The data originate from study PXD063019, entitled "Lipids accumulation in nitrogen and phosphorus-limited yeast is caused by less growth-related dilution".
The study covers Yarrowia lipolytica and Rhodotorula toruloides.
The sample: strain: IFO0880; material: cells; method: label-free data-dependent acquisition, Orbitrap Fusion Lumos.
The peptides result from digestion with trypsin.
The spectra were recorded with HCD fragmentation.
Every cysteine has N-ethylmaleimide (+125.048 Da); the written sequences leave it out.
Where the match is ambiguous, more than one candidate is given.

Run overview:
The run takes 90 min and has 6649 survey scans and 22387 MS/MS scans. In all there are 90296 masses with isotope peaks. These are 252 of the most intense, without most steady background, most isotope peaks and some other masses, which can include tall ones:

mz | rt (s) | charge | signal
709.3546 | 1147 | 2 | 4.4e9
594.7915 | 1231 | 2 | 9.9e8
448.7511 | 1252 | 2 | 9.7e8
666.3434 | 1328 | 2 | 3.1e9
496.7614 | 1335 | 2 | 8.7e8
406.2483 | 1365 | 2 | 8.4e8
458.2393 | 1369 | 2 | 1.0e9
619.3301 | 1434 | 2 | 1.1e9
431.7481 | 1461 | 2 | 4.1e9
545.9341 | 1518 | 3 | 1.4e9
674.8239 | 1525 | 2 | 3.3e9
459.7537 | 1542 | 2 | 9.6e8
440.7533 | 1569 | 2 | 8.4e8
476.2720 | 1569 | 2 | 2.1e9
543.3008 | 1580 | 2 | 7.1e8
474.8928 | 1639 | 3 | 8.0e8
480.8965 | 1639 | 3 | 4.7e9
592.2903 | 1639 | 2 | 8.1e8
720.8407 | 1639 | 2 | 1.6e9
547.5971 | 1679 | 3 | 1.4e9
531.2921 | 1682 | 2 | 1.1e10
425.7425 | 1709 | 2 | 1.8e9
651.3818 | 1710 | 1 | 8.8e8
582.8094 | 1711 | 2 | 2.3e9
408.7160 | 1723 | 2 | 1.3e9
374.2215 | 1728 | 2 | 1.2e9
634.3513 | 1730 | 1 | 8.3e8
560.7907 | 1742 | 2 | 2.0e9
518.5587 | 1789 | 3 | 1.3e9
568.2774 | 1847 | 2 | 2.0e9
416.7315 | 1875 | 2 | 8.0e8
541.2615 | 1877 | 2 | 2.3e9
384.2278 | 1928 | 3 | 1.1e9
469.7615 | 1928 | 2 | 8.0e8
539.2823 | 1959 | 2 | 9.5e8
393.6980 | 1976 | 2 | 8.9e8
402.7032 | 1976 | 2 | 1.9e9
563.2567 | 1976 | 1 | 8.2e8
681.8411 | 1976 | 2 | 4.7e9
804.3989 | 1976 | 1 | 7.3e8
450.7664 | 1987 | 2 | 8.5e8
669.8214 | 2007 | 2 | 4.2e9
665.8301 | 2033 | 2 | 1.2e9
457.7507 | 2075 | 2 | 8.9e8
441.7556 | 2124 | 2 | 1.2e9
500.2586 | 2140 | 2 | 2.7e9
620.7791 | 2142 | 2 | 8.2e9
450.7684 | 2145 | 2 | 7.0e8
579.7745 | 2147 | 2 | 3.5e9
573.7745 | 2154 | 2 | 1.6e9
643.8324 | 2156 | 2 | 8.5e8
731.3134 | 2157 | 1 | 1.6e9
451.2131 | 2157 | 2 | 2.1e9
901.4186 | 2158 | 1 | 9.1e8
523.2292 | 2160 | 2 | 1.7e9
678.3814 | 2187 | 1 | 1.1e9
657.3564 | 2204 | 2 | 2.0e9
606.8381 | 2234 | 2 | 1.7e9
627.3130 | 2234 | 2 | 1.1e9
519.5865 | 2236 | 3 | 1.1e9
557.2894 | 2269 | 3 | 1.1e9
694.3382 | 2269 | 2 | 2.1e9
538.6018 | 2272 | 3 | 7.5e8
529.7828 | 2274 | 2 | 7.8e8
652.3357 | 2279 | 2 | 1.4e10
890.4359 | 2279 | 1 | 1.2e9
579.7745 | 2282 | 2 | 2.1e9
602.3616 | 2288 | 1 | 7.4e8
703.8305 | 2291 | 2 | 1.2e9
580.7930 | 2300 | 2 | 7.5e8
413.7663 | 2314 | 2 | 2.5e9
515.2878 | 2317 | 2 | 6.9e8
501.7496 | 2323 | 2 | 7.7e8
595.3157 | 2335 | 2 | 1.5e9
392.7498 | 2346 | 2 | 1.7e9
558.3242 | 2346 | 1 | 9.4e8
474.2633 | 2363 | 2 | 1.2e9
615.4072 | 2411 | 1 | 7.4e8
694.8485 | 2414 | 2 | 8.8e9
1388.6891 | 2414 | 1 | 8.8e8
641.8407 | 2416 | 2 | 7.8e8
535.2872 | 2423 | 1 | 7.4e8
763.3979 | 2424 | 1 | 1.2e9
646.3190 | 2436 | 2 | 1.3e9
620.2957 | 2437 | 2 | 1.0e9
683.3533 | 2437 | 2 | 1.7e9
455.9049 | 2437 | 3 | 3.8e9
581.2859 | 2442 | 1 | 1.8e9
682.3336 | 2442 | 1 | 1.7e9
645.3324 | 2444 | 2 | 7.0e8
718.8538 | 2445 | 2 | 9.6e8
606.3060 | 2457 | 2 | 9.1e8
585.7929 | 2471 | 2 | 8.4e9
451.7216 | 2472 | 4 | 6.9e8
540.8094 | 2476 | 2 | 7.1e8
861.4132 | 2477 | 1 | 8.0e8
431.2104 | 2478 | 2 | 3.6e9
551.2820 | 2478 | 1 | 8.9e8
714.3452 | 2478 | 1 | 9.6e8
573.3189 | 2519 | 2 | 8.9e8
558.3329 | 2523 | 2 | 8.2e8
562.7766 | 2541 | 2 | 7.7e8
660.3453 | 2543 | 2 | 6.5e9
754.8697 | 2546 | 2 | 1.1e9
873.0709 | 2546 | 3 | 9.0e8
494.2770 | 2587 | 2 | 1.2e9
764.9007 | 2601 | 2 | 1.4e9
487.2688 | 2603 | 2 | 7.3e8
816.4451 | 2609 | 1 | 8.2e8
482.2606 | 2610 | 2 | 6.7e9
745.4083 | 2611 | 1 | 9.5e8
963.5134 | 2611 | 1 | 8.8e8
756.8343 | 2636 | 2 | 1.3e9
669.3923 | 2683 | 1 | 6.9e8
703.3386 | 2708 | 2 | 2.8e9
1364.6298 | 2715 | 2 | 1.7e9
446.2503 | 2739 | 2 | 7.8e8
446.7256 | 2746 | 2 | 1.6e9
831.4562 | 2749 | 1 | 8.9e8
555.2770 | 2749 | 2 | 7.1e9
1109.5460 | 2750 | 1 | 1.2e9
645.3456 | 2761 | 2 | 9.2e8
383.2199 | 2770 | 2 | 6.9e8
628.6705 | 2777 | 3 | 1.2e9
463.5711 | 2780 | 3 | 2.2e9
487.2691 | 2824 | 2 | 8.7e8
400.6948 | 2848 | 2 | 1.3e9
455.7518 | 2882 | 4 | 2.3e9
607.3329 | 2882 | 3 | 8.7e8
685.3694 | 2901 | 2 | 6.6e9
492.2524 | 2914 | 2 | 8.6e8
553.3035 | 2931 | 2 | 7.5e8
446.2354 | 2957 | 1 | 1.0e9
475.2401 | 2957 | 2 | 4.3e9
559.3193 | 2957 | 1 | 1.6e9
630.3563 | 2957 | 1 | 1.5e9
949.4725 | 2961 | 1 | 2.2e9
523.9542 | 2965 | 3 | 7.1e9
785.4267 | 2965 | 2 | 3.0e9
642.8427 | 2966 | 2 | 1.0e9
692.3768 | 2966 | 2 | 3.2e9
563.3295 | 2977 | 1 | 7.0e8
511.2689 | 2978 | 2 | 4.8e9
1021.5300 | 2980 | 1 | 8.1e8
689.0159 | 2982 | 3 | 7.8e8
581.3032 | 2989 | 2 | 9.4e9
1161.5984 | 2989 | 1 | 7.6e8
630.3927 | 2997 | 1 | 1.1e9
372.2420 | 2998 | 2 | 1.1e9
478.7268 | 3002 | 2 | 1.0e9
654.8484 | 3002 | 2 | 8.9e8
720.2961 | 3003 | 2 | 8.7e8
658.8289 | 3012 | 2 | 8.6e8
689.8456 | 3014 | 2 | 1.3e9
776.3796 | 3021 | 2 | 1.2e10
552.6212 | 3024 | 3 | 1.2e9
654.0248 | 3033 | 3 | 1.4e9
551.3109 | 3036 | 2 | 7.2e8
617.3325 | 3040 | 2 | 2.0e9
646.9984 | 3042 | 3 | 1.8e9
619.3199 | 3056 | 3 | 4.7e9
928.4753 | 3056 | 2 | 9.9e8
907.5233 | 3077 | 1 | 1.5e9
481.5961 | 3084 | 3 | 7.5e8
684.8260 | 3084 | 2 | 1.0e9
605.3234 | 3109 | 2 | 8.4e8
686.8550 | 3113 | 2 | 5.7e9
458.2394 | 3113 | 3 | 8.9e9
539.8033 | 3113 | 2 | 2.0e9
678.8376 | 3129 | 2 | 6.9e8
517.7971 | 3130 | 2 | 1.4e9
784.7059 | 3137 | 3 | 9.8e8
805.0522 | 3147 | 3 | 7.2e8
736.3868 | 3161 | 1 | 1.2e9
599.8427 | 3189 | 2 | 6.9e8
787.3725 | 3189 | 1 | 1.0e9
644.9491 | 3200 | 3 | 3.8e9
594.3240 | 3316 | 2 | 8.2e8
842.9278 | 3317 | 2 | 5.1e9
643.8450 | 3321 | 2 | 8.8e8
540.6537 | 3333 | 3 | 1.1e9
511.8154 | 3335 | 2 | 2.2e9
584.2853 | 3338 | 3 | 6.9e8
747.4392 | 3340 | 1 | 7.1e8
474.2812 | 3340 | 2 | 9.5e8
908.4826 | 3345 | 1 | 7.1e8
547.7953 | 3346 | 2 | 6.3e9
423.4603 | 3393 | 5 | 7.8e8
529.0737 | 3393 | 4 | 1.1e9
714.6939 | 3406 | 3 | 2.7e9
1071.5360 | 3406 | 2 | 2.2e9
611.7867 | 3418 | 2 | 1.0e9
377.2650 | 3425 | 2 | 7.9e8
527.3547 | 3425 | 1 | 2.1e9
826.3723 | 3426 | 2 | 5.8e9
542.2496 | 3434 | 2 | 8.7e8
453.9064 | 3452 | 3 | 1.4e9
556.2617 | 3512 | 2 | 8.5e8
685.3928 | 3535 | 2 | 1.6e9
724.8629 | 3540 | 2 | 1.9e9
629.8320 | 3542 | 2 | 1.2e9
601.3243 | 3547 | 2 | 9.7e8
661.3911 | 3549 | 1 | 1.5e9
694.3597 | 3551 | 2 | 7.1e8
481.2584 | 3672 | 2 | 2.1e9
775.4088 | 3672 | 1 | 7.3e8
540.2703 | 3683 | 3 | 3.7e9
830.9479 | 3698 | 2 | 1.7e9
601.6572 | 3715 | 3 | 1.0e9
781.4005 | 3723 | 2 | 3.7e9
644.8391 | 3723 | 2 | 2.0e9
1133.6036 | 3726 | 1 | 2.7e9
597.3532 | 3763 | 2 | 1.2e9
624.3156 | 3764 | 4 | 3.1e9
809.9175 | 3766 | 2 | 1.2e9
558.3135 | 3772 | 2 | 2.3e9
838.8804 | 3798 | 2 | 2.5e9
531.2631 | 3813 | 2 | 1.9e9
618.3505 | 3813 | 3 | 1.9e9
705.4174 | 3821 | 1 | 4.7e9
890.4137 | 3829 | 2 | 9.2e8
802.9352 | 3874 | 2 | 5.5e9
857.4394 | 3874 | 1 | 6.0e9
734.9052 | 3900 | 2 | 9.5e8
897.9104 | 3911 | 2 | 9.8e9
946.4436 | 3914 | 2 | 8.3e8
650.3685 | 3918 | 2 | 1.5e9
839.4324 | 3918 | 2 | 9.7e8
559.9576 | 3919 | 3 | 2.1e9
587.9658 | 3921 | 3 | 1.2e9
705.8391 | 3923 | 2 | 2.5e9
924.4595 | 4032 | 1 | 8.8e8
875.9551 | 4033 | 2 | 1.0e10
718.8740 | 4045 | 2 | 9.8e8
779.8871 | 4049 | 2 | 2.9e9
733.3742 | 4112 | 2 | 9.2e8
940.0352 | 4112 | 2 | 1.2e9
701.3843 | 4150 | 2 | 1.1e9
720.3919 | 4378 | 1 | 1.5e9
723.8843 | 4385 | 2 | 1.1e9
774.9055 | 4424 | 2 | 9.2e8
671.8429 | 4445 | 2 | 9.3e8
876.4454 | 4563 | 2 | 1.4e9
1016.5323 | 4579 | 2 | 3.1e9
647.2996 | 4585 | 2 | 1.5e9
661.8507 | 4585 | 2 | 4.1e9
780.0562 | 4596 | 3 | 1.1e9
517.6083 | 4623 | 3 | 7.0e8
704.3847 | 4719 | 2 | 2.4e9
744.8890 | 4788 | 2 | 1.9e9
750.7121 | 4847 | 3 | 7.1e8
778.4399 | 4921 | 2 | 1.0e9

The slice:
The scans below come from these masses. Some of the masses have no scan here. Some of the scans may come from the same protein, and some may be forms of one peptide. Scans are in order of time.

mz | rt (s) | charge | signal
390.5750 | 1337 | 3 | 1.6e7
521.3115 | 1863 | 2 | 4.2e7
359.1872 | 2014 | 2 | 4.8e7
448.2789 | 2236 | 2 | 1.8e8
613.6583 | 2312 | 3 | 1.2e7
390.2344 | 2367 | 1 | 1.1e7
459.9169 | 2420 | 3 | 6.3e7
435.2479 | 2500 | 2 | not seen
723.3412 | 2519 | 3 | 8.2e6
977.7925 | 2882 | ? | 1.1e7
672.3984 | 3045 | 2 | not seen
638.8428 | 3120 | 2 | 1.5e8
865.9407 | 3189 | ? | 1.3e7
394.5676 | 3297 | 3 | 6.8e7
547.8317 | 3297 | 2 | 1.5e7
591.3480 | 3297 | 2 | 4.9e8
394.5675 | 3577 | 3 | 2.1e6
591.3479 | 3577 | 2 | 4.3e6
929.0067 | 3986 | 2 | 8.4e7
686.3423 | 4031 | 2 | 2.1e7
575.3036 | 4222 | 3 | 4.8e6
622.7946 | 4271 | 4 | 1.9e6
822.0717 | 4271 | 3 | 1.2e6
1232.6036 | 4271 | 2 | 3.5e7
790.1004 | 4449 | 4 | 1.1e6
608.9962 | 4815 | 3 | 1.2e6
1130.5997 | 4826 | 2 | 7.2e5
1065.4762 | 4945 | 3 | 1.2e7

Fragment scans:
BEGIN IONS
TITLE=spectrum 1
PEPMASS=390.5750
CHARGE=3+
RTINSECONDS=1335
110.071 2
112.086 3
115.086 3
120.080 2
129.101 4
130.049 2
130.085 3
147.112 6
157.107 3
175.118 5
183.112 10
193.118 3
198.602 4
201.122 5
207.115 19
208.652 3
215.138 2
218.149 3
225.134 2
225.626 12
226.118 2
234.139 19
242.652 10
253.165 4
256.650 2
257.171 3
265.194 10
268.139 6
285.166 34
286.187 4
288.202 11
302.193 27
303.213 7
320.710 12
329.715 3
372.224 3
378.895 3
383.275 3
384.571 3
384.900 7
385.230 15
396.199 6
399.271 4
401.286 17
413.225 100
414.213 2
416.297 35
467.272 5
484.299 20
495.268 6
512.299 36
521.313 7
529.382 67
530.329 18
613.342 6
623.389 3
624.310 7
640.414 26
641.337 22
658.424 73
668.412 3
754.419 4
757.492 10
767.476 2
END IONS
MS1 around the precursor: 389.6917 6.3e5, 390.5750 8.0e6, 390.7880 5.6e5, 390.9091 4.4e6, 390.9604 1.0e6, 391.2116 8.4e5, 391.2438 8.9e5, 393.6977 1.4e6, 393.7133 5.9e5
Possible identities:
  RQQVELLRK (0.99)
Identified fragments: 413.225 (b3) | 658.424 (y5) | 529.382 (y4) | 512.299 (b4) | 416.297 (y3) | 285.166 (b2) | 640.414 (y5-18) | 641.337 (b5) | 484.299 (a4) | 207.115 (b3^2+) | 385.230 (a3) | 320.710 (y5-18^2+) | 265.194 (y4^2+) | 757.492 (y6) | 384.900 (precursor-17^3+) | 303.213 (y2) | 624.310 (b5-17) | 495.268 (b4-17) | 613.342 (a5) | 268.139 (b2-17) | 396.199 (b3-17) | 147.112 (y1) | 129.101 (y1-18) | 286.187 (y2-17) | 399.271 (y3-17) | 198.602 (b3-17^2+) | 754.419 (b6) | 384.571 (precursor-18^3+) | 383.275 (int. LLR) | 112.086 (Imm-R-17) | 130.085 (y1-17) | 208.652 (y3^2+) | 257.171 (a2) | 329.715 (y5^2+) | 256.650 (b4^2+)

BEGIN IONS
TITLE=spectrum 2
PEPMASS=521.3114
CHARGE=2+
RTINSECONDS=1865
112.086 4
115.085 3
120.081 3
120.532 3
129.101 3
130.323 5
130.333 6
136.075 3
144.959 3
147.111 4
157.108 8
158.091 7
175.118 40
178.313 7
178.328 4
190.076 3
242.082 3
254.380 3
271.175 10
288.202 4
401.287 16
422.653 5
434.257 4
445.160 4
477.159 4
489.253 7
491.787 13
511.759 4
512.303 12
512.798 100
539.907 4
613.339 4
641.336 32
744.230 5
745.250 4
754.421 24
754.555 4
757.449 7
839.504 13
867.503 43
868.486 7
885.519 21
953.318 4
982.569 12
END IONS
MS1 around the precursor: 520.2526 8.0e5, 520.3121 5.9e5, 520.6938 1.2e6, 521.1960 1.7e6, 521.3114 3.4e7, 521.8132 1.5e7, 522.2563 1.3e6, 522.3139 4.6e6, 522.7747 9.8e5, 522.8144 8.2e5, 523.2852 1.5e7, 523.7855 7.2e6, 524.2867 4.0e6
Relative to scan 1, this peptide measures about 128.09 Da lighter. Shared peaks include that scan's b5 and b6. Moved by the same mass: scan 1's y2 to 175.118 (y1 here), y3 to 288.202 (y2 here), y4 to 401.287 (y3 here).
Possible identities:
  RQQVELLR (0.95)
Identified fragments: 512.798 (precursor-17^2+) | 867.503 (b7) | 175.118 (y1) | 641.336 (b5) | 754.421 (b6) | 885.519 (y7) | 401.287 (y3) | 839.504 (a7) | 271.175 (y2-17) | 157.108 (y1-18) | 158.091 (y1-17) | 757.449 (y6) | 868.486 (y7-17) | 613.339 (a5) | 288.202 (y2) | 434.257 (b7^2+) | 112.086 (Imm-R-17)

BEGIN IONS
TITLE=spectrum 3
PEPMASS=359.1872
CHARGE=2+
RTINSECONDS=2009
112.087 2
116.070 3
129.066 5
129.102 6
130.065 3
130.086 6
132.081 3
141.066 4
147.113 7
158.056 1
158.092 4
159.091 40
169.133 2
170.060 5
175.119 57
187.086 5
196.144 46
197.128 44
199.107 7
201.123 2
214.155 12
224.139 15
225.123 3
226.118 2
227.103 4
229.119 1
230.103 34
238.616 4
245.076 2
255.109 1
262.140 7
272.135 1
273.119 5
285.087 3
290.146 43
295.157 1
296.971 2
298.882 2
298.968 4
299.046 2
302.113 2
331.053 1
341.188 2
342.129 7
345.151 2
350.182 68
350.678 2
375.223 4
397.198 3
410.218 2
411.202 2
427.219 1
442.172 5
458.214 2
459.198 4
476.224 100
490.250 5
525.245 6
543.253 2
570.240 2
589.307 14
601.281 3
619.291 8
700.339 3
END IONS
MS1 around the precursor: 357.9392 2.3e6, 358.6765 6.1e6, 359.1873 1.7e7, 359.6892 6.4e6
Possible identities: not identified

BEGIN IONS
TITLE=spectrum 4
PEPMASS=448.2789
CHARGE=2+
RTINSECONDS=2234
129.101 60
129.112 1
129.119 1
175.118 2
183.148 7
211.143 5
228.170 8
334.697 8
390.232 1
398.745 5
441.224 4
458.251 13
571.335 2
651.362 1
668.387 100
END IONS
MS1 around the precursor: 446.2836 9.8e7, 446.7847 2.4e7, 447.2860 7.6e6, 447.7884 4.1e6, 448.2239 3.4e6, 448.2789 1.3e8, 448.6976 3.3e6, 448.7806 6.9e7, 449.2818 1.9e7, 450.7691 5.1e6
Possible identities:
  VKPLPWR (0.99)
Identified fragments: 668.387 (y5) | 458.251 (y3) | 334.697 (y5^2+) | 228.170 (b2) | 398.745 (y6^2+) | 211.143 (b2-17) | 441.224 (y3-17) | 571.335 (y4) | 175.118 (y1) | 651.362 (y5-17) | 390.232 (y6-17^2+) | 129.112 (Imm-R)

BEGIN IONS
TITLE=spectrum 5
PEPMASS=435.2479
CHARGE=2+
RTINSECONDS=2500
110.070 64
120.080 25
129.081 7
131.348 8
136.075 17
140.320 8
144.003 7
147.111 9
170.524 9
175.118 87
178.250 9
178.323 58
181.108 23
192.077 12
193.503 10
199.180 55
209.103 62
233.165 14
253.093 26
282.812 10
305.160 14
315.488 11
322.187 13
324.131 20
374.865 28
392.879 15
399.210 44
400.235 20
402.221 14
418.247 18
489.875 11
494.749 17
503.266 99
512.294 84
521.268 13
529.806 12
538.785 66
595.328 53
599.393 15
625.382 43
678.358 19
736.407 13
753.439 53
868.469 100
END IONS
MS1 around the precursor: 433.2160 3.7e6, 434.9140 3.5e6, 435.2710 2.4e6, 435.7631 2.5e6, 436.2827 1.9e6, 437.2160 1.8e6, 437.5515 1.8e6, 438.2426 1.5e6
Possible identities: no reliable match

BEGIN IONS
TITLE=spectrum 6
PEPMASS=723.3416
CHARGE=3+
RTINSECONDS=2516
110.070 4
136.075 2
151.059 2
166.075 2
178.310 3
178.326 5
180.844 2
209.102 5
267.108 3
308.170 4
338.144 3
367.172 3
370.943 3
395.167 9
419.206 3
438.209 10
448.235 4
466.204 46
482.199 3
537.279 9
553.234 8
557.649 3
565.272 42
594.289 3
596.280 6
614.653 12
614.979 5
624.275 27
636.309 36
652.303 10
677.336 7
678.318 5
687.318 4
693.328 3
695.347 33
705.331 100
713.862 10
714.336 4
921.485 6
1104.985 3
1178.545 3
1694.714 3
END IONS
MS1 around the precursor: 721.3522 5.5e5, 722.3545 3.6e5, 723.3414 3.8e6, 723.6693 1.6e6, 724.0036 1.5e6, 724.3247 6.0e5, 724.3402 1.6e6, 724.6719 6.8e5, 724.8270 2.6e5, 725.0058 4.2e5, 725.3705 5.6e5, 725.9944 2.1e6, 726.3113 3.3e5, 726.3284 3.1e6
Possible identities: unknown

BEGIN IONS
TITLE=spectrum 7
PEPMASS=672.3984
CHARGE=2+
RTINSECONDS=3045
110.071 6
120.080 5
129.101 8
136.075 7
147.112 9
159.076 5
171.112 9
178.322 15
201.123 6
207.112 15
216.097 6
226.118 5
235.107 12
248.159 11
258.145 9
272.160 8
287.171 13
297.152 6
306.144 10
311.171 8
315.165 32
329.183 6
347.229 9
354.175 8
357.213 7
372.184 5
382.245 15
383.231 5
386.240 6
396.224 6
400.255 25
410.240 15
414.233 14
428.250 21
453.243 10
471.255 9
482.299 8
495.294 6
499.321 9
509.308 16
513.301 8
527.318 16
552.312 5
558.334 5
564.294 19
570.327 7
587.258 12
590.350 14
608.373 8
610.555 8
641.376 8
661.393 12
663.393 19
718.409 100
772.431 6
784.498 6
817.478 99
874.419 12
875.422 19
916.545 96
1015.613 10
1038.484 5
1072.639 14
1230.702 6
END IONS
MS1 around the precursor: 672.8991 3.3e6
Possible identities:
  IGTGVVVGAGSVVTK (0.99)
Identified fragments: 718.409 (y8) | 817.478 (y9) | 916.545 (y10) | 315.165 (int. GTGV) | 400.255 (a5) | 428.250 (b5) | 663.393 (precursor-18^2+) | 509.308 (b6-18) | 527.318 (b6) | 410.240 (b5-18) | 590.350 (y6) | 1072.639 (y12) | 661.393 (y7) | 248.159 (y2) | 1015.613 (y11) | 499.321 (a6) | 258.145 (int. TGV) | 171.112 (b2) | 347.229 (y3) | 147.112 (y1) | 608.373 (b7-18) | 129.101 (y1-18) | 272.160 (b3) | 311.171 (b4-18) | 357.213 (int. TGVV) | 216.097 (int. GTG) | 1230.702 (y14) | 201.123 (int. VT) | 329.183 (b4) | 159.076 (int. GT)

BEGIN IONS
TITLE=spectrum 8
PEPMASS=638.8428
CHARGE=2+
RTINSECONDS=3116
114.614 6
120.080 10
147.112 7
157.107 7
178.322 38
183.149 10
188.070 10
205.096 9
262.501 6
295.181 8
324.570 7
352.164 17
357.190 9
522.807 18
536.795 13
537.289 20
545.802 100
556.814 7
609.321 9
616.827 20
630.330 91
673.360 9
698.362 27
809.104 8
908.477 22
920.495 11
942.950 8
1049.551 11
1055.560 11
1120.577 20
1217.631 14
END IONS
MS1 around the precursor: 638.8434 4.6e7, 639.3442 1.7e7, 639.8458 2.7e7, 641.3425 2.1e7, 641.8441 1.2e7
Possible identities:
  RAETTRPIFW (0.99)
Identified fragments: 630.330 (precursor-17^2+) | 698.362 (b6-17) | 1120.577 (y9) | 352.164 (y2) | 536.795 (b9^2+) | 1049.551 (y8) | 1055.560 (b9-17) | 920.495 (y7) | 120.080 (Imm-F) | 205.096 (y1) | 357.190 (b3)

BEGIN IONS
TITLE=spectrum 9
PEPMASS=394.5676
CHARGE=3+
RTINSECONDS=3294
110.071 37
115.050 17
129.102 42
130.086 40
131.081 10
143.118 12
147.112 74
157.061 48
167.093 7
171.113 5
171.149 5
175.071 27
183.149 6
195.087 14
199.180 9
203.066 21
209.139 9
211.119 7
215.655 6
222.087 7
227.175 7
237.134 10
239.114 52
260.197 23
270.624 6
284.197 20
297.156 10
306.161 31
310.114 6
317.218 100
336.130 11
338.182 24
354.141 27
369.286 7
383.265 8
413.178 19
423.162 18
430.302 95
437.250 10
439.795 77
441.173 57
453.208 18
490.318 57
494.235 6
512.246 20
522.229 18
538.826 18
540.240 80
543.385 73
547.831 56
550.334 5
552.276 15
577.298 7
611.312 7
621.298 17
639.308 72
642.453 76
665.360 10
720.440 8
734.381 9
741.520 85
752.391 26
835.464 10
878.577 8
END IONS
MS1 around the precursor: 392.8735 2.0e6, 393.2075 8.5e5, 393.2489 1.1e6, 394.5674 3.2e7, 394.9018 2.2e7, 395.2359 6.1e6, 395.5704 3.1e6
Possible identities:
  SDTHVVLLGLK (0.99)
Identified fragments: 317.218 (y3) | 430.302 (y4) | 741.520 (y7) | 540.240 (b5) | 439.795 (y8^2+) | 642.453 (y6) | 147.112 (y1) | 543.385 (y5) | 639.308 (b6) | 441.173 (b4) | 490.318 (y9^2+) | 547.831 (y10^2+) | 239.114 (int. TH) | 129.102 (y1-18) | 130.086 (y1-17) | 110.071 (Imm-H) | 354.141 (int. DTH) | 175.071 (a2) | 752.391 (b7) | 338.182 (int. THV) | 260.197 (y2) | 203.066 (b2) | 512.246 (a5) | 284.197 (int. LLG) | 413.178 (a4) | 453.208 (int. DTHV) | 423.162 (b4-18) | 522.229 (b5-18) | 538.826 (y10-18^2+) | 621.298 (b6-18) | 143.118 (int. LG-28) | 336.130 (int. DTH-18) | 237.134 (int. HV) | 437.250 (int. THVV) | 734.381 (b7-18) | 209.139 (int. HV-28) | 199.180 (int. LL-28) | 878.577 (y8) | 383.265 (int. VLLG) | 611.312 (a6) | 227.175 (int. LL) | 211.119 (int. TH-28) | 215.655 (y4^2+) | 270.624 (b5^2+) | 171.113 (int. LG)

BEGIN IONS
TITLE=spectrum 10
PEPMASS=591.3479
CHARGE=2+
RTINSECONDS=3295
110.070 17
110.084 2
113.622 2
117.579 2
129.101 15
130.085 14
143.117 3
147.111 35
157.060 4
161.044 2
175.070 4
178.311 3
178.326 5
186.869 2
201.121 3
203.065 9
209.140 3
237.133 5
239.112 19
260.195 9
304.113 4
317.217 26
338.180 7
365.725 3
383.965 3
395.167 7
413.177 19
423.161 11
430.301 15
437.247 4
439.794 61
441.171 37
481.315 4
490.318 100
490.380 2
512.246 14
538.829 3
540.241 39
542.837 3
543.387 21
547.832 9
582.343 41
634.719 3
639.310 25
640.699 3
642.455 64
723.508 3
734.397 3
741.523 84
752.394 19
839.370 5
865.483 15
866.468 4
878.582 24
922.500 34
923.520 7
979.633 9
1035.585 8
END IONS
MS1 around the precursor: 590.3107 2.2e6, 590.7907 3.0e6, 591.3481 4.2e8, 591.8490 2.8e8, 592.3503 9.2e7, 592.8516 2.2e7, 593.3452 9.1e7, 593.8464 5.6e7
The same neutral mass as scan 9, at another charge and at about the same time. Recurring here: that scan's y4, y5, y6, y7, y8, y8^2+, y9^2+ and y10^2+.
Possible identities:
  SDTHVVLLGLK (0.99)
Identified fragments: 490.318 (y9^2+) | 741.523 (y7) | 642.455 (y6) | 439.794 (y8^2+) | 582.343 (precursor-18^2+) | 540.241 (b5) | 441.171 (b4) | 147.111 (y1) | 922.500 (b9) | 317.217 (y3) | 639.310 (b6) | 878.582 (y8) | 543.387 (y5) | 239.112 (int. TH) | 413.177 (a4) | 752.394 (b7) | 110.070 (Imm-H) | 129.101 (y1-18) | 430.301 (y4) | 865.483 (b8) | 512.246 (a5) | 130.085 (y1-17) | 423.161 (b4-18) | 260.195 (y2) | 547.832 (y10^2+) | 203.065 (b2) | 979.633 (y9) | 1035.585 (b10) | 338.180 (int. THV) | 237.133 (int. HV) | 481.315 (y9-18^2+) | 304.113 (b3) | 175.070 (a2) | 437.247 (int. THVV) | 538.829 (y10-18^2+) | 209.140 (int. HV-28)

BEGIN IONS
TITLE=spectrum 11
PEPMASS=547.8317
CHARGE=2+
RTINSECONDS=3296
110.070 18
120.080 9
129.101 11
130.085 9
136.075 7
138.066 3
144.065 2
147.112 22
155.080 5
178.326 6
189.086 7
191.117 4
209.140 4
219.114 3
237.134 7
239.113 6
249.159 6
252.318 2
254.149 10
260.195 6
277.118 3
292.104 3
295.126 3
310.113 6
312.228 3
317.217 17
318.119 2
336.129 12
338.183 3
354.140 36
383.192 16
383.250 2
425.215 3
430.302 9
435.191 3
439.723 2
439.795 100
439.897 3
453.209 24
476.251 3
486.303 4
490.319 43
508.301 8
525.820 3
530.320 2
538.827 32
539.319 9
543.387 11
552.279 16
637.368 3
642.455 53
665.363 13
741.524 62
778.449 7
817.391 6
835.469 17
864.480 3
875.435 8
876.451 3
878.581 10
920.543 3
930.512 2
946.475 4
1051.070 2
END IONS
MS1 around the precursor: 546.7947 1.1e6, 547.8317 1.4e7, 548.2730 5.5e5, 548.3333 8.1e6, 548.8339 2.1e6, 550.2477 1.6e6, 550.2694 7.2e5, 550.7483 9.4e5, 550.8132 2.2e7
Compared with scan 9, this peptide measures about 87.03 Da lighter. The two peak together, so the shorter may have broken off the longer in the ion source. Recurring here: scan 9's y3, y4, y5, y6, y7, y8, y8^2+ and y9^2+. Shifted by that mass: that scan's b4 to 354.140 (b3 here), b5 to 453.209 (b4 here), b6 to 552.279 (b5 here), b7 to 665.363 (b6 here).
Possible identities:
  DTHVVLLGLK (0.99)
Identified fragments: 439.795 (y8^2+) | 741.524 (y7) | 642.455 (y6) | 490.319 (y9^2+) | 354.140 (b3) | 538.827 (precursor-18^2+) | 453.209 (b4) | 147.112 (y1) | 110.070 (Imm-H) | 317.217 (y3) | 835.469 (b8) | 552.279 (b5) | 665.363 (b6) | 336.129 (b3-18) | 543.387 (y5) | 129.101 (y1-18) | 878.581 (y8) | 130.085 (y1-17) | 539.319 (precursor-17^2+) | 430.302 (y4) | 778.449 (b7) | 237.134 (int. HV) | 189.086 (a2) | 239.113 (int. TH) | 260.195 (y2) | 209.140 (int. HV-28) | 637.368 (a6) | 338.183 (int. THV) | 312.228 (int. VVL) | 425.215 (a4)

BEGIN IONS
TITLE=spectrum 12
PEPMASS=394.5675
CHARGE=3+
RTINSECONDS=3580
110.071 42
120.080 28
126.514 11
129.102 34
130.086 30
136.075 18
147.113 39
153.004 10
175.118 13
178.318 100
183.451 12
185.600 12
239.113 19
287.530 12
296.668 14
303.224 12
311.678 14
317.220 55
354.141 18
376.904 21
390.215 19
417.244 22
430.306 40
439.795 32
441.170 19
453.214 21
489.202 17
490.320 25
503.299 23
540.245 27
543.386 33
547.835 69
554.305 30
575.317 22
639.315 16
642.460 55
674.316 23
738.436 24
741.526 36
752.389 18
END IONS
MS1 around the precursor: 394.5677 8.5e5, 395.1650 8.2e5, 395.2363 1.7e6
The same precursor as scan 9, but 5 min later. Shared peaks include that scan's y3, y4, y5, y6, y7, y8^2+, y9^2+ and y10^2+.
Possible identities:
  SDTHVVLLGLK (0.99)
Identified fragments: 547.835 (y10^2+) | 642.460 (y6) | 317.220 (y3) | 110.071 (Imm-H) | 430.306 (y4) | 147.113 (y1) | 741.526 (y7) | 129.102 (y1-18) | 543.386 (y5) | 439.795 (y8^2+) | 130.086 (y1-17) | 540.245 (b5) | 490.320 (y9^2+) | 453.214 (int. DTHV) | 441.170 (b4) | 239.113 (int. TH) | 752.389 (b7) | 354.141 (int. DTH) | 639.315 (b6)

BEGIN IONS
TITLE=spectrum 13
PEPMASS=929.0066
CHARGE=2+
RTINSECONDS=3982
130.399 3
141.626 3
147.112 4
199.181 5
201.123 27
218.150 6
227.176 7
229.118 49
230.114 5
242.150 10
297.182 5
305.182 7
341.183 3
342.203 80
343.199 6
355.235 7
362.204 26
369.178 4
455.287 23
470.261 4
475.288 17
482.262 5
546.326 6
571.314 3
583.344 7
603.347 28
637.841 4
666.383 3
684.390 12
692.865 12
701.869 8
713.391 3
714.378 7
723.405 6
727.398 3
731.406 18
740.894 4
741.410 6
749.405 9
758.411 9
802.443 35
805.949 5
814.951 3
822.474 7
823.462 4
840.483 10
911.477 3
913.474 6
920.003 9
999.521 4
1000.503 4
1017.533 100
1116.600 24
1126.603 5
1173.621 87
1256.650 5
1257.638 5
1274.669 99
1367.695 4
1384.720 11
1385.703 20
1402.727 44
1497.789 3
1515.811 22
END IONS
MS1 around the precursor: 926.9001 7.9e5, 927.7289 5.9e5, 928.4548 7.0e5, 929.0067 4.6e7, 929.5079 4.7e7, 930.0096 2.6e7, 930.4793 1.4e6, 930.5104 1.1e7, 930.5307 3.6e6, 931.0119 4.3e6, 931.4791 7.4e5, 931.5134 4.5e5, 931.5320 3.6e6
Possible identities:
  DIILQTGVSQAQGALGSAK (0.99)
Identified fragments: 1017.533 (y11) | 1274.669 (y14) | 1173.621 (y13) | 342.203 (b3) | 229.118 (b2) | 1402.727 (y15) | 802.443 (y9) | 603.347 (y7) | 201.123 (a2) | 362.204 (y4) | 1116.600 (y12) | 455.287 (b4) | 1515.811 (y16) | 1385.703 (y15-17) | 731.406 (y8) | 475.288 (y5) | 684.390 (b6) | 692.865 (y15-18^2+) | 1384.720 (y15-18) | 840.483 (b8) | 242.150 (int. LQ) | 920.003 (precursor-18^2+) | 749.405 (y16-18^2+) | 758.411 (y16^2+) | 701.869 (y15^2+) | 227.176 (int. II) | 355.235 (int. ILQ) | 305.182 (y3) | 714.378 (y8-17) | 822.474 (b8-18) | 583.344 (b5) | 546.326 (y6) | 343.199 (int. LQT) | 913.474 (y10-17) | 723.405 (b7-18) | 218.150 (y2) | 741.410 (b7) | 199.181 (int. II-28) | 1256.650 (y14-18) | 805.949 (y17-18^2+) | 1126.603 (b11) | 230.114 (int. QT) | 1257.638 (y14-17) | 999.521 (y11-18) | 637.841 (y14^2+) | 1000.503 (y11-17) | 147.112 (y1) | 823.462 (b8-17) | 1497.789 (y16-18) | 666.383 (b6-18) | 814.951 (y17^2+) | 713.391 (y8-18)

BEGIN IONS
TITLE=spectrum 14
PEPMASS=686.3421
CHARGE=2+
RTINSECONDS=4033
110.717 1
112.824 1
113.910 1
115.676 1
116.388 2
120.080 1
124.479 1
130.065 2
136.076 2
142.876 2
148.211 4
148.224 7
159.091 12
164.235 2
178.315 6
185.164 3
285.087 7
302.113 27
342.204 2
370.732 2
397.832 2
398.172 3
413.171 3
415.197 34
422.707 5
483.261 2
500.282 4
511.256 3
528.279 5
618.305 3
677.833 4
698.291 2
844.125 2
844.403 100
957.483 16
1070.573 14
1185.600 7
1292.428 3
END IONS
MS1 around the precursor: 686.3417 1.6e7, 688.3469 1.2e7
Possible identities:
  WDLLPEGEEGVK (0.90)
Identified fragments: 844.403 (y8) | 415.197 (b3) | 302.113 (b2) | 957.483 (y9) | 1070.573 (y10) | 159.091 (Imm-W) | 1185.600 (y11) | 422.707 (y8^2+) | 528.279 (b4) | 677.833 (precursor-17^2+) | 500.282 (a4) | 618.305 (y6) | 342.204 (int. DLL)

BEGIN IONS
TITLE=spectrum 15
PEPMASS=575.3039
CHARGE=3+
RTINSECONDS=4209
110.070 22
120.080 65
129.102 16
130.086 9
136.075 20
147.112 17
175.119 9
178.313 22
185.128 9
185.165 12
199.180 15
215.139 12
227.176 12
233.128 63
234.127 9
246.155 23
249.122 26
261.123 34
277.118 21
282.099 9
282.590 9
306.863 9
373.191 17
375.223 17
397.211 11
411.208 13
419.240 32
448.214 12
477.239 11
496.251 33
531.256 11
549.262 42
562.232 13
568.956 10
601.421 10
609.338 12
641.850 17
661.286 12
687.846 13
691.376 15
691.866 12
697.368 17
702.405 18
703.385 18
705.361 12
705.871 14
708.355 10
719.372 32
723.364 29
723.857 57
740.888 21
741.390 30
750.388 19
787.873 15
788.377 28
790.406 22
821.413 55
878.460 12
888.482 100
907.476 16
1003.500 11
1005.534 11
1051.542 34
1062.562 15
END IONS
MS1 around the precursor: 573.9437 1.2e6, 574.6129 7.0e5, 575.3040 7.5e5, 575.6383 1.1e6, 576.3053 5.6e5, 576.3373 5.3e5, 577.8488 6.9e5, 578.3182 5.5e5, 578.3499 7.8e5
Possible identities:
  IDDHIGVAIAGLTSDAR (0.99)
Identified fragments: 821.413 (b8) | 549.262 (y5) | 719.372 (y7) | 246.155 (y2) | 110.070 (Imm-H) | 790.406 (y8) | 750.388 (b7) | 1062.562 (b11) | 411.208 (b8^2+) | 448.214 (y4) | 1005.534 (b10) | 531.256 (y5-18) | 175.119 (y1)

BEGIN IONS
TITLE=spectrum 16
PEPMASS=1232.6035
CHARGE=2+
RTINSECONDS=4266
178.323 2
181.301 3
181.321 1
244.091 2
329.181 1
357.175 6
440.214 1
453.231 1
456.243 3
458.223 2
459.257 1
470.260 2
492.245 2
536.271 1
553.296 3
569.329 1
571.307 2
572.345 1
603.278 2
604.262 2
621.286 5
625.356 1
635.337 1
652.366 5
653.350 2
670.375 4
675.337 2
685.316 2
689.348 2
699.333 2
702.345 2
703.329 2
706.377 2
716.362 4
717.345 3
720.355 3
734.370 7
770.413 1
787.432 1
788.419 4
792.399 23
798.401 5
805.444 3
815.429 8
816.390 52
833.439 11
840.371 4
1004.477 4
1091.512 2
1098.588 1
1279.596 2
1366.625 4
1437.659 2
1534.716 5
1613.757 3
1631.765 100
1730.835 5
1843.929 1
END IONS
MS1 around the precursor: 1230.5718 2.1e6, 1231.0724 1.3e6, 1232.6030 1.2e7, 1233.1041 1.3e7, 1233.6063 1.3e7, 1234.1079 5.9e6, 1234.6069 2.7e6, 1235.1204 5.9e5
Possible identities:
  YTLNELVPPASSTSPDPSQFSAR (0.99)
Identified fragments: 1631.765 (y16) | 816.390 (y16^2+) | 792.399 (y7) | 833.439 (b7) | 815.429 (b7-18) | 734.370 (b6) | 357.175 (int. LNE) | 621.286 (b5) | 1730.835 (y17) | 1534.716 (y15) | 1004.477 (y9) | 716.362 (b6-18) | 1366.625 (y13) | 456.243 (int. NELV) | 717.345 (b6-17) | 1613.757 (y16-18) | 805.444 (a7) | 1279.596 (y12) | 1091.512 (y10) | 604.262 (b5-17) | 706.377 (a6) | 603.278 (b5-18) | 244.091 (int. NE) | 1437.659 (y14) | 492.245 (b4) | 470.260 (int. LNEL) | 458.223 (int. TLNE) | 440.214 (int. PPASS) | 1098.588 (b10) | 1843.929 (y18) | 329.181 (int. TLN)

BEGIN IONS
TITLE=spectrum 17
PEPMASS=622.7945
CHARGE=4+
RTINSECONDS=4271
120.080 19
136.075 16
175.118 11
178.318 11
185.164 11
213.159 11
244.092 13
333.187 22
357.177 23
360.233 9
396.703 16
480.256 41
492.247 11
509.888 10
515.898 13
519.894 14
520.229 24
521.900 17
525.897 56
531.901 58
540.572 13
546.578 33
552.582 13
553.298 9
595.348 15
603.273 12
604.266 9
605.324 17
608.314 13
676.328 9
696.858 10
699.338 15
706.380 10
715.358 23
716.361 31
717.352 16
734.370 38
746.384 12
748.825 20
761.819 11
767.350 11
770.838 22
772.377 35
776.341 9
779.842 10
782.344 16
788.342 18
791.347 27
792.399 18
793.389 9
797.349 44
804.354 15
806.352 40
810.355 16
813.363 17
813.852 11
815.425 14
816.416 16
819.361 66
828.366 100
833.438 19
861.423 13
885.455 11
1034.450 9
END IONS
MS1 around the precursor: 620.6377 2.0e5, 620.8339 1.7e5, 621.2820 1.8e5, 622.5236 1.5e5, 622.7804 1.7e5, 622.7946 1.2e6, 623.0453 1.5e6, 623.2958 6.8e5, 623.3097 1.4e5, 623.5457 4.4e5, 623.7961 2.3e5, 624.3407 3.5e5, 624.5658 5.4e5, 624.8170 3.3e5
Possible identities:
  YTLNELVPPASSTSPDPSQFSAR + an aluminium ion in place of three protons (+23.958 Da) (site open) (0.40)
Identified fragments: 828.366 (y16^2+) | 819.361 (y16-18^2+) | 480.256 (y4) | 734.370 (b6) | 716.361 (b6-18) | 357.177 (int. LNE) | 770.838 (y15-18^2+) | 333.187 (y3) | 120.080 (Imm-F) | 833.438 (b7) | 792.399 (y7) | 136.075 (Imm-Y) | 816.416 (b7-17) | 396.703 (y7^2+) | 815.425 (b7-18) | 608.314 (y5) | 244.092 (int. NE) | 603.273 (b5-18) | 492.247 (b4) | 213.159 (int. LV) | 175.118 (y1) | 185.164 (int. LV-28) | 706.380 (a6) | 779.842 (y15^2+) | 604.266 (b5-17)

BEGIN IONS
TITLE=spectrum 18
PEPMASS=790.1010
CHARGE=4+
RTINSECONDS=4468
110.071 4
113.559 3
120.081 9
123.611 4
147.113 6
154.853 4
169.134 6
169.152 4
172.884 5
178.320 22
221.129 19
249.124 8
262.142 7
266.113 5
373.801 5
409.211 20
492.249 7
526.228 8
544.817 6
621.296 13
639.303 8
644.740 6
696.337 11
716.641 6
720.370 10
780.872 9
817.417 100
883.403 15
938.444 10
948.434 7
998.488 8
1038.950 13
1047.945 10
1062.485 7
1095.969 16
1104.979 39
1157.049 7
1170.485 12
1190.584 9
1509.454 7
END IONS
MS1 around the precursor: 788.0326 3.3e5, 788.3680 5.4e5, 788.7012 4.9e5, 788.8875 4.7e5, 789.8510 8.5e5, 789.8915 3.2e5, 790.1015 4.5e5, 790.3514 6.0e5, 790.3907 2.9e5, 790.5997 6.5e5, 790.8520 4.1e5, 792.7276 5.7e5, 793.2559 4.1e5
Possible identities:
  TAHSELGLETCM[+15.9949]HLTCTNMPVEMVDK isolated at M+1 (0.75)
  TAHSELGLETCMH[+15.9949]LTCTNMPVEMVDK isolated at M+1 (0.25)
Identified fragments for the first candidate: 817.417 (y7) | 1104.979 (b18^2+) | 409.211 (y7^2+) | 1095.969 (b18-18^2+) | 883.403 (b15^2+) | 621.296 (y5) | 1038.950 (b17-18^2+) | 1170.485 (b19^2+) | 696.337 (b7) | 938.444 (b9) | 720.370 (y6) | 1047.945 (b17^2+) | 639.303 (b6) | 526.228 (b5) | 492.249 (y4) | 1062.485 (y9) | 262.142 (y2) | 147.113 (y1) | 110.071 (Imm-H)

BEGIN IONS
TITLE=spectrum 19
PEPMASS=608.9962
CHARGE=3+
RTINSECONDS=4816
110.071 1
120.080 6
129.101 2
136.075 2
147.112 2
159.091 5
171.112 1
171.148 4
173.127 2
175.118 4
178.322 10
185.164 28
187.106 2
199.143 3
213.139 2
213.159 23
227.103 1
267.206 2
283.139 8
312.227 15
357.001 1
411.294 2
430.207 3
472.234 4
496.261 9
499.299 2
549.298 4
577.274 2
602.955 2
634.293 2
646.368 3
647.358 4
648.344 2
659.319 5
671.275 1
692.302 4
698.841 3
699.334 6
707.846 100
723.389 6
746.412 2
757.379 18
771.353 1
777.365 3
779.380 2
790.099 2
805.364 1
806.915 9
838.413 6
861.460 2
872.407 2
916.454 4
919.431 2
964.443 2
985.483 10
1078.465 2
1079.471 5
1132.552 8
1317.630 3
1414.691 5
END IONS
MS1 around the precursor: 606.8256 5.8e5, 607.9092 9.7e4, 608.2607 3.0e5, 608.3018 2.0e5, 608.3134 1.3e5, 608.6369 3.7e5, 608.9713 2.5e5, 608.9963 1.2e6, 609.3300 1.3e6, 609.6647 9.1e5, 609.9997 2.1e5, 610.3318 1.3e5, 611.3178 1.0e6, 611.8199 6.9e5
Possible identities:
  VIVVPGQFFDLNPSHR (0.99)
Identified fragments: 707.846 (y12^2+) | 185.164 (a2) | 213.159 (b2) | 757.379 (y13^2+) | 312.227 (b3) | 985.483 (y8) | 496.261 (y4) | 806.915 (y14^2+) | 1132.552 (y9) | 283.139 (int. PGQ) | 699.334 (y12-17^2+) | 723.389 (y6) | 838.413 (y7) | 120.080 (Imm-F) | 1414.691 (y12) | 659.319 (y11^2+) | 175.118 (y1) | 171.148 (int. VV-28) | 692.302 (int. PGQFFD) | 1317.630 (y11) | 199.143 (int. VV) | 698.841 (y12-18^2+) | 430.207 (int. PGQF) | 411.294 (b4) | 577.274 (int. PGQFF) | 110.071 (Imm-H)

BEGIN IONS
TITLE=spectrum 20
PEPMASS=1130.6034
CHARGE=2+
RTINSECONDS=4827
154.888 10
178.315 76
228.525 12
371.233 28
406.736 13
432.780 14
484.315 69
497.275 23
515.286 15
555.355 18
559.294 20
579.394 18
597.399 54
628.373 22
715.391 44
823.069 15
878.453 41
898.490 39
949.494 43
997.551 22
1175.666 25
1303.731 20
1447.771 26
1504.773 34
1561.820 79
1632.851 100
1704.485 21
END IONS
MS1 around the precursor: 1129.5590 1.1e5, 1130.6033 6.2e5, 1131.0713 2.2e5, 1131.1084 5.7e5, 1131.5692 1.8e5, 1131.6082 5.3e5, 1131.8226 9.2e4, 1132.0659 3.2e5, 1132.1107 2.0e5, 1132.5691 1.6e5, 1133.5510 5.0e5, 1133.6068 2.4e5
Possible identities:
  GSVASLIAGGGSGALLAYGVQQQR (0.90)
Identified fragments: 1632.851 (y17) | 1561.820 (y16) | 715.391 (y6) | 949.494 (y8) | 878.453 (y7) | 1504.773 (y15) | 371.233 (int. VASL) | 1447.771 (y14) | 1175.666 (y10) | 497.275 (b6-18) | 628.373 (b7) | 1303.731 (y12) | 559.294 (y4) | 515.286 (b6)

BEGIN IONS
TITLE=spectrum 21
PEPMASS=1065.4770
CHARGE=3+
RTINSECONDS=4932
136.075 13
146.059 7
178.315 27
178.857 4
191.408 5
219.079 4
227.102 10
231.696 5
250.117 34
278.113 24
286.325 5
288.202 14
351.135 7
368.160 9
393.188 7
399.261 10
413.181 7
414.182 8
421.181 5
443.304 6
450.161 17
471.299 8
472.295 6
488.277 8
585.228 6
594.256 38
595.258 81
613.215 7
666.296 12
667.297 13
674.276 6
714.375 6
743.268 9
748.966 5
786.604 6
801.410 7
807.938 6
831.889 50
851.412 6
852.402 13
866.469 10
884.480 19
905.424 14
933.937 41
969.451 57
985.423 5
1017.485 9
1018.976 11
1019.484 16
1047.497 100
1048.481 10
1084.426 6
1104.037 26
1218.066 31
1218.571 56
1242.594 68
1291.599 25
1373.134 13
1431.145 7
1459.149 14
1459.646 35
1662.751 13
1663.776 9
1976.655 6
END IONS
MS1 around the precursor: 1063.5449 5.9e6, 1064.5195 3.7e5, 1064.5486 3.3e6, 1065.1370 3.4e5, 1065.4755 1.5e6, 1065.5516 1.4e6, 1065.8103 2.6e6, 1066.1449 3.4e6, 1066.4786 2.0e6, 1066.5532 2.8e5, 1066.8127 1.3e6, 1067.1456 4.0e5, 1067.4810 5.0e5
Possible identities:
  NYGDYFCIGVAGFPEGHPQSESPEAEIR (0.99)
Identified fragments: 1047.497 (y20^2+) | 1242.594 (y11) | 969.451 (y18^2+) | 1218.571 (y22^2+ iso1) | 831.889 (y15^2+) | 933.937 (y17^2+) | 1459.646 (y26^2+ iso1) | 250.117 (a2) | 1218.066 (y22^2+) | 1104.037 (y21^2+) | 1291.599 (y23^2+) | 278.113 (b2) | 450.161 (b4) | 1019.484 (y19^2+ iso1) | 905.424 (y16^2+) | 288.202 (y2) | 1459.149 (y26^2+) | 136.075 (Imm-Y) | 1373.134 (y24^2+) | 1662.751 (y15) | 1018.976 (y19^2+) | 227.102 (int. PE) | 1017.485 (y9) | 743.268 (b6-17) | 488.277 (y4) | 613.215 (b5) | 801.410 (y7) | 714.375 (y6) | 585.228 (a5) | 421.181 (int. PEGH)

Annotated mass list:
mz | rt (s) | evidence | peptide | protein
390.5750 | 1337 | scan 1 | RQQVELLRK | FGENESH: predicted gene_11.38 protein (A0A0K3CR49)
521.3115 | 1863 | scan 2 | RQQVELLR | FGENESH: predicted gene_11.38 protein (A0A0K3CR49)
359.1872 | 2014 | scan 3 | no label | -
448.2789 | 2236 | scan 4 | VKPLPWR | RHTO0S01e17216g1_1 (A0A061AF75)
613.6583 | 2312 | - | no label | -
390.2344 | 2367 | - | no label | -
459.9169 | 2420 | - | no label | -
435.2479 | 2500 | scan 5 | no label | -
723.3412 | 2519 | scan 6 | no label | -
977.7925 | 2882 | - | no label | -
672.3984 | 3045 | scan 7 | IGTGVVVGAGSVVTK | FGENESH: predicted gene_11.38 protein (A0A0K3CR49)
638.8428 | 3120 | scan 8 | RAETTRPIFW | RHTO0S01e17216g1_1 (A0A061AF75)
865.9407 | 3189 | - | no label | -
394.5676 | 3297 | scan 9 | SDTHVVLLGLK | BY PROTMAP: gi|472586140|gb|EMS23668.1| 20S proteasome subunit alpha 6 [Rhodosporidium toruloides NP11] gi|647397774|emb|CDR41021.1| RHTO0S05e10924g1_1 [Rhodosporidium toruloides] (A0A0K3CNP1)
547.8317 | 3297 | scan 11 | DTHVVLLGLK | BY PROTMAP: gi|472586140|gb|EMS23668.1| 20S proteasome subunit alpha 6 [Rhodosporidium toruloides NP11] gi|647397774|emb|CDR41021.1| RHTO0S05e10924g1_1 [Rhodosporidium toruloides] (A0A0K3CNP1)
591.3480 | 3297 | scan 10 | SDTHVVLLGLK | BY PROTMAP: gi|472586140|gb|EMS23668.1| 20S proteasome subunit alpha 6 [Rhodosporidium toruloides NP11] gi|647397774|emb|CDR41021.1| RHTO0S05e10924g1_1 [Rhodosporidium toruloides] (A0A0K3CNP1)
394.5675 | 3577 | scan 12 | SDTHVVLLGLK | BY PROTMAP: gi|472586140|gb|EMS23668.1| 20S proteasome subunit alpha 6 [Rhodosporidium toruloides NP11] gi|647397774|emb|CDR41021.1| RHTO0S05e10924g1_1 [Rhodosporidium toruloides] (A0A0K3CNP1)
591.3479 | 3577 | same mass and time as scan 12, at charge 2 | SDTHVVLLGLK | BY PROTMAP: gi|472586140|gb|EMS23668.1| 20S proteasome subunit alpha 6 [Rhodosporidium toruloides NP11] gi|647397774|emb|CDR41021.1| RHTO0S05e10924g1_1 [Rhodosporidium toruloides] (A0A0K3CNP1)
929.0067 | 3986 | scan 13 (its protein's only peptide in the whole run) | DIILQTGVSQAQGALGSAK | Ribosomal RNA-processing protein 42 (A0A0K3CLZ1) (rests on one peptide)
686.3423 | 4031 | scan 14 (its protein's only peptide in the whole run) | WDLLPEGEEGVK | Proteophosphoglycan ppg4 (A0A0K3CUC3) (rests on one peptide)
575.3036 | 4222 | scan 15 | IDDHIGVAIAGLTSDAR | BY PROTMAP: gi|472586140|gb|EMS23668.1| 20S proteasome subunit alpha 6 [Rhodosporidium toruloides NP11] gi|647397774|emb|CDR41021.1| RHTO0S05e10924g1_1 [Rhodosporidium toruloides] (A0A0K3CNP1)
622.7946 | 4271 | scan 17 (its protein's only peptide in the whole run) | YTLNELVPPASSTSPDPSQFSAR with an aluminium ion in place of three protons (+23.958 Da) (unlocalised) (only a guess) | NADPH:adrenodoxin oxidoreductase, mitochondrial (A0A0K3CKM0), if the peptide is right (rests on one peptide)
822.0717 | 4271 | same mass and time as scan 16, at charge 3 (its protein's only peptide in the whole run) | YTLNELVPPASSTSPDPSQFSAR | NADPH:adrenodoxin oxidoreductase, mitochondrial (A0A0K3CKM0) (rests on one peptide)
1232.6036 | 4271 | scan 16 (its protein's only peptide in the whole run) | YTLNELVPPASSTSPDPSQFSAR | NADPH:adrenodoxin oxidoreductase, mitochondrial (A0A0K3CKM0) (rests on one peptide)
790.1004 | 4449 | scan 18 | TAHSELGLETCM[+15.9949]HLTCTNMPVEMVDK isolated at M+1 (site uncertain) | RHTO0S01e17216g1_1 (A0A061AF75)
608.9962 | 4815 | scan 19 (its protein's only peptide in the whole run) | VIVVPGQFFDLNPSHR | Aminotransferase (A0A2S9ZZX2) (rests on one peptide)
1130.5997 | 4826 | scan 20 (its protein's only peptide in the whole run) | GSVASLIAGGGSGALLAYGVQQQR | RHTO0S03e04170g1_1 (A0A061ALV4) (rests on one peptide)
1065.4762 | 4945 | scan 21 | NYGDYFCIGVAGFPEGHPQSESPEAEIR | RHTO0S01e17216g1_1 (A0A061AF75)

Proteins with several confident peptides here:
- Scans 1, 2 and 7: 3 peptides of FGENESH: predicted gene_11.38 protein (FGENESH: predicted gene_11.38, A0A0K3CR49). These scans cover residues 66-74 and 191-205 of its 247 residues.
- Scans 4, 8, 18 and 21: 4 peptides of RHTO0S01e17216g1_1 (RHTO0S_01e17216g, A0A061AF75). These scans cover residues 70-95, 142-169, 303-309 and 317-326 of its 599 residues.
- Scans 9, 10, 11, 12 and 15: 3 peptides of BY PROTMAP: gi|472586140|gb|EMS23668.1| 20S proteasome subunit alpha 6 [Rhodosporidium toruloides NP11] gi|647397774|emb|CDR41021.1| RHTO0S05e10924g1_1 [Rhodosporidium toruloides] (FGENESH: predicted gene_12.313, A0A0K3CNP1). These scans cover residues 40-50 and 66-82 of its 312 residues.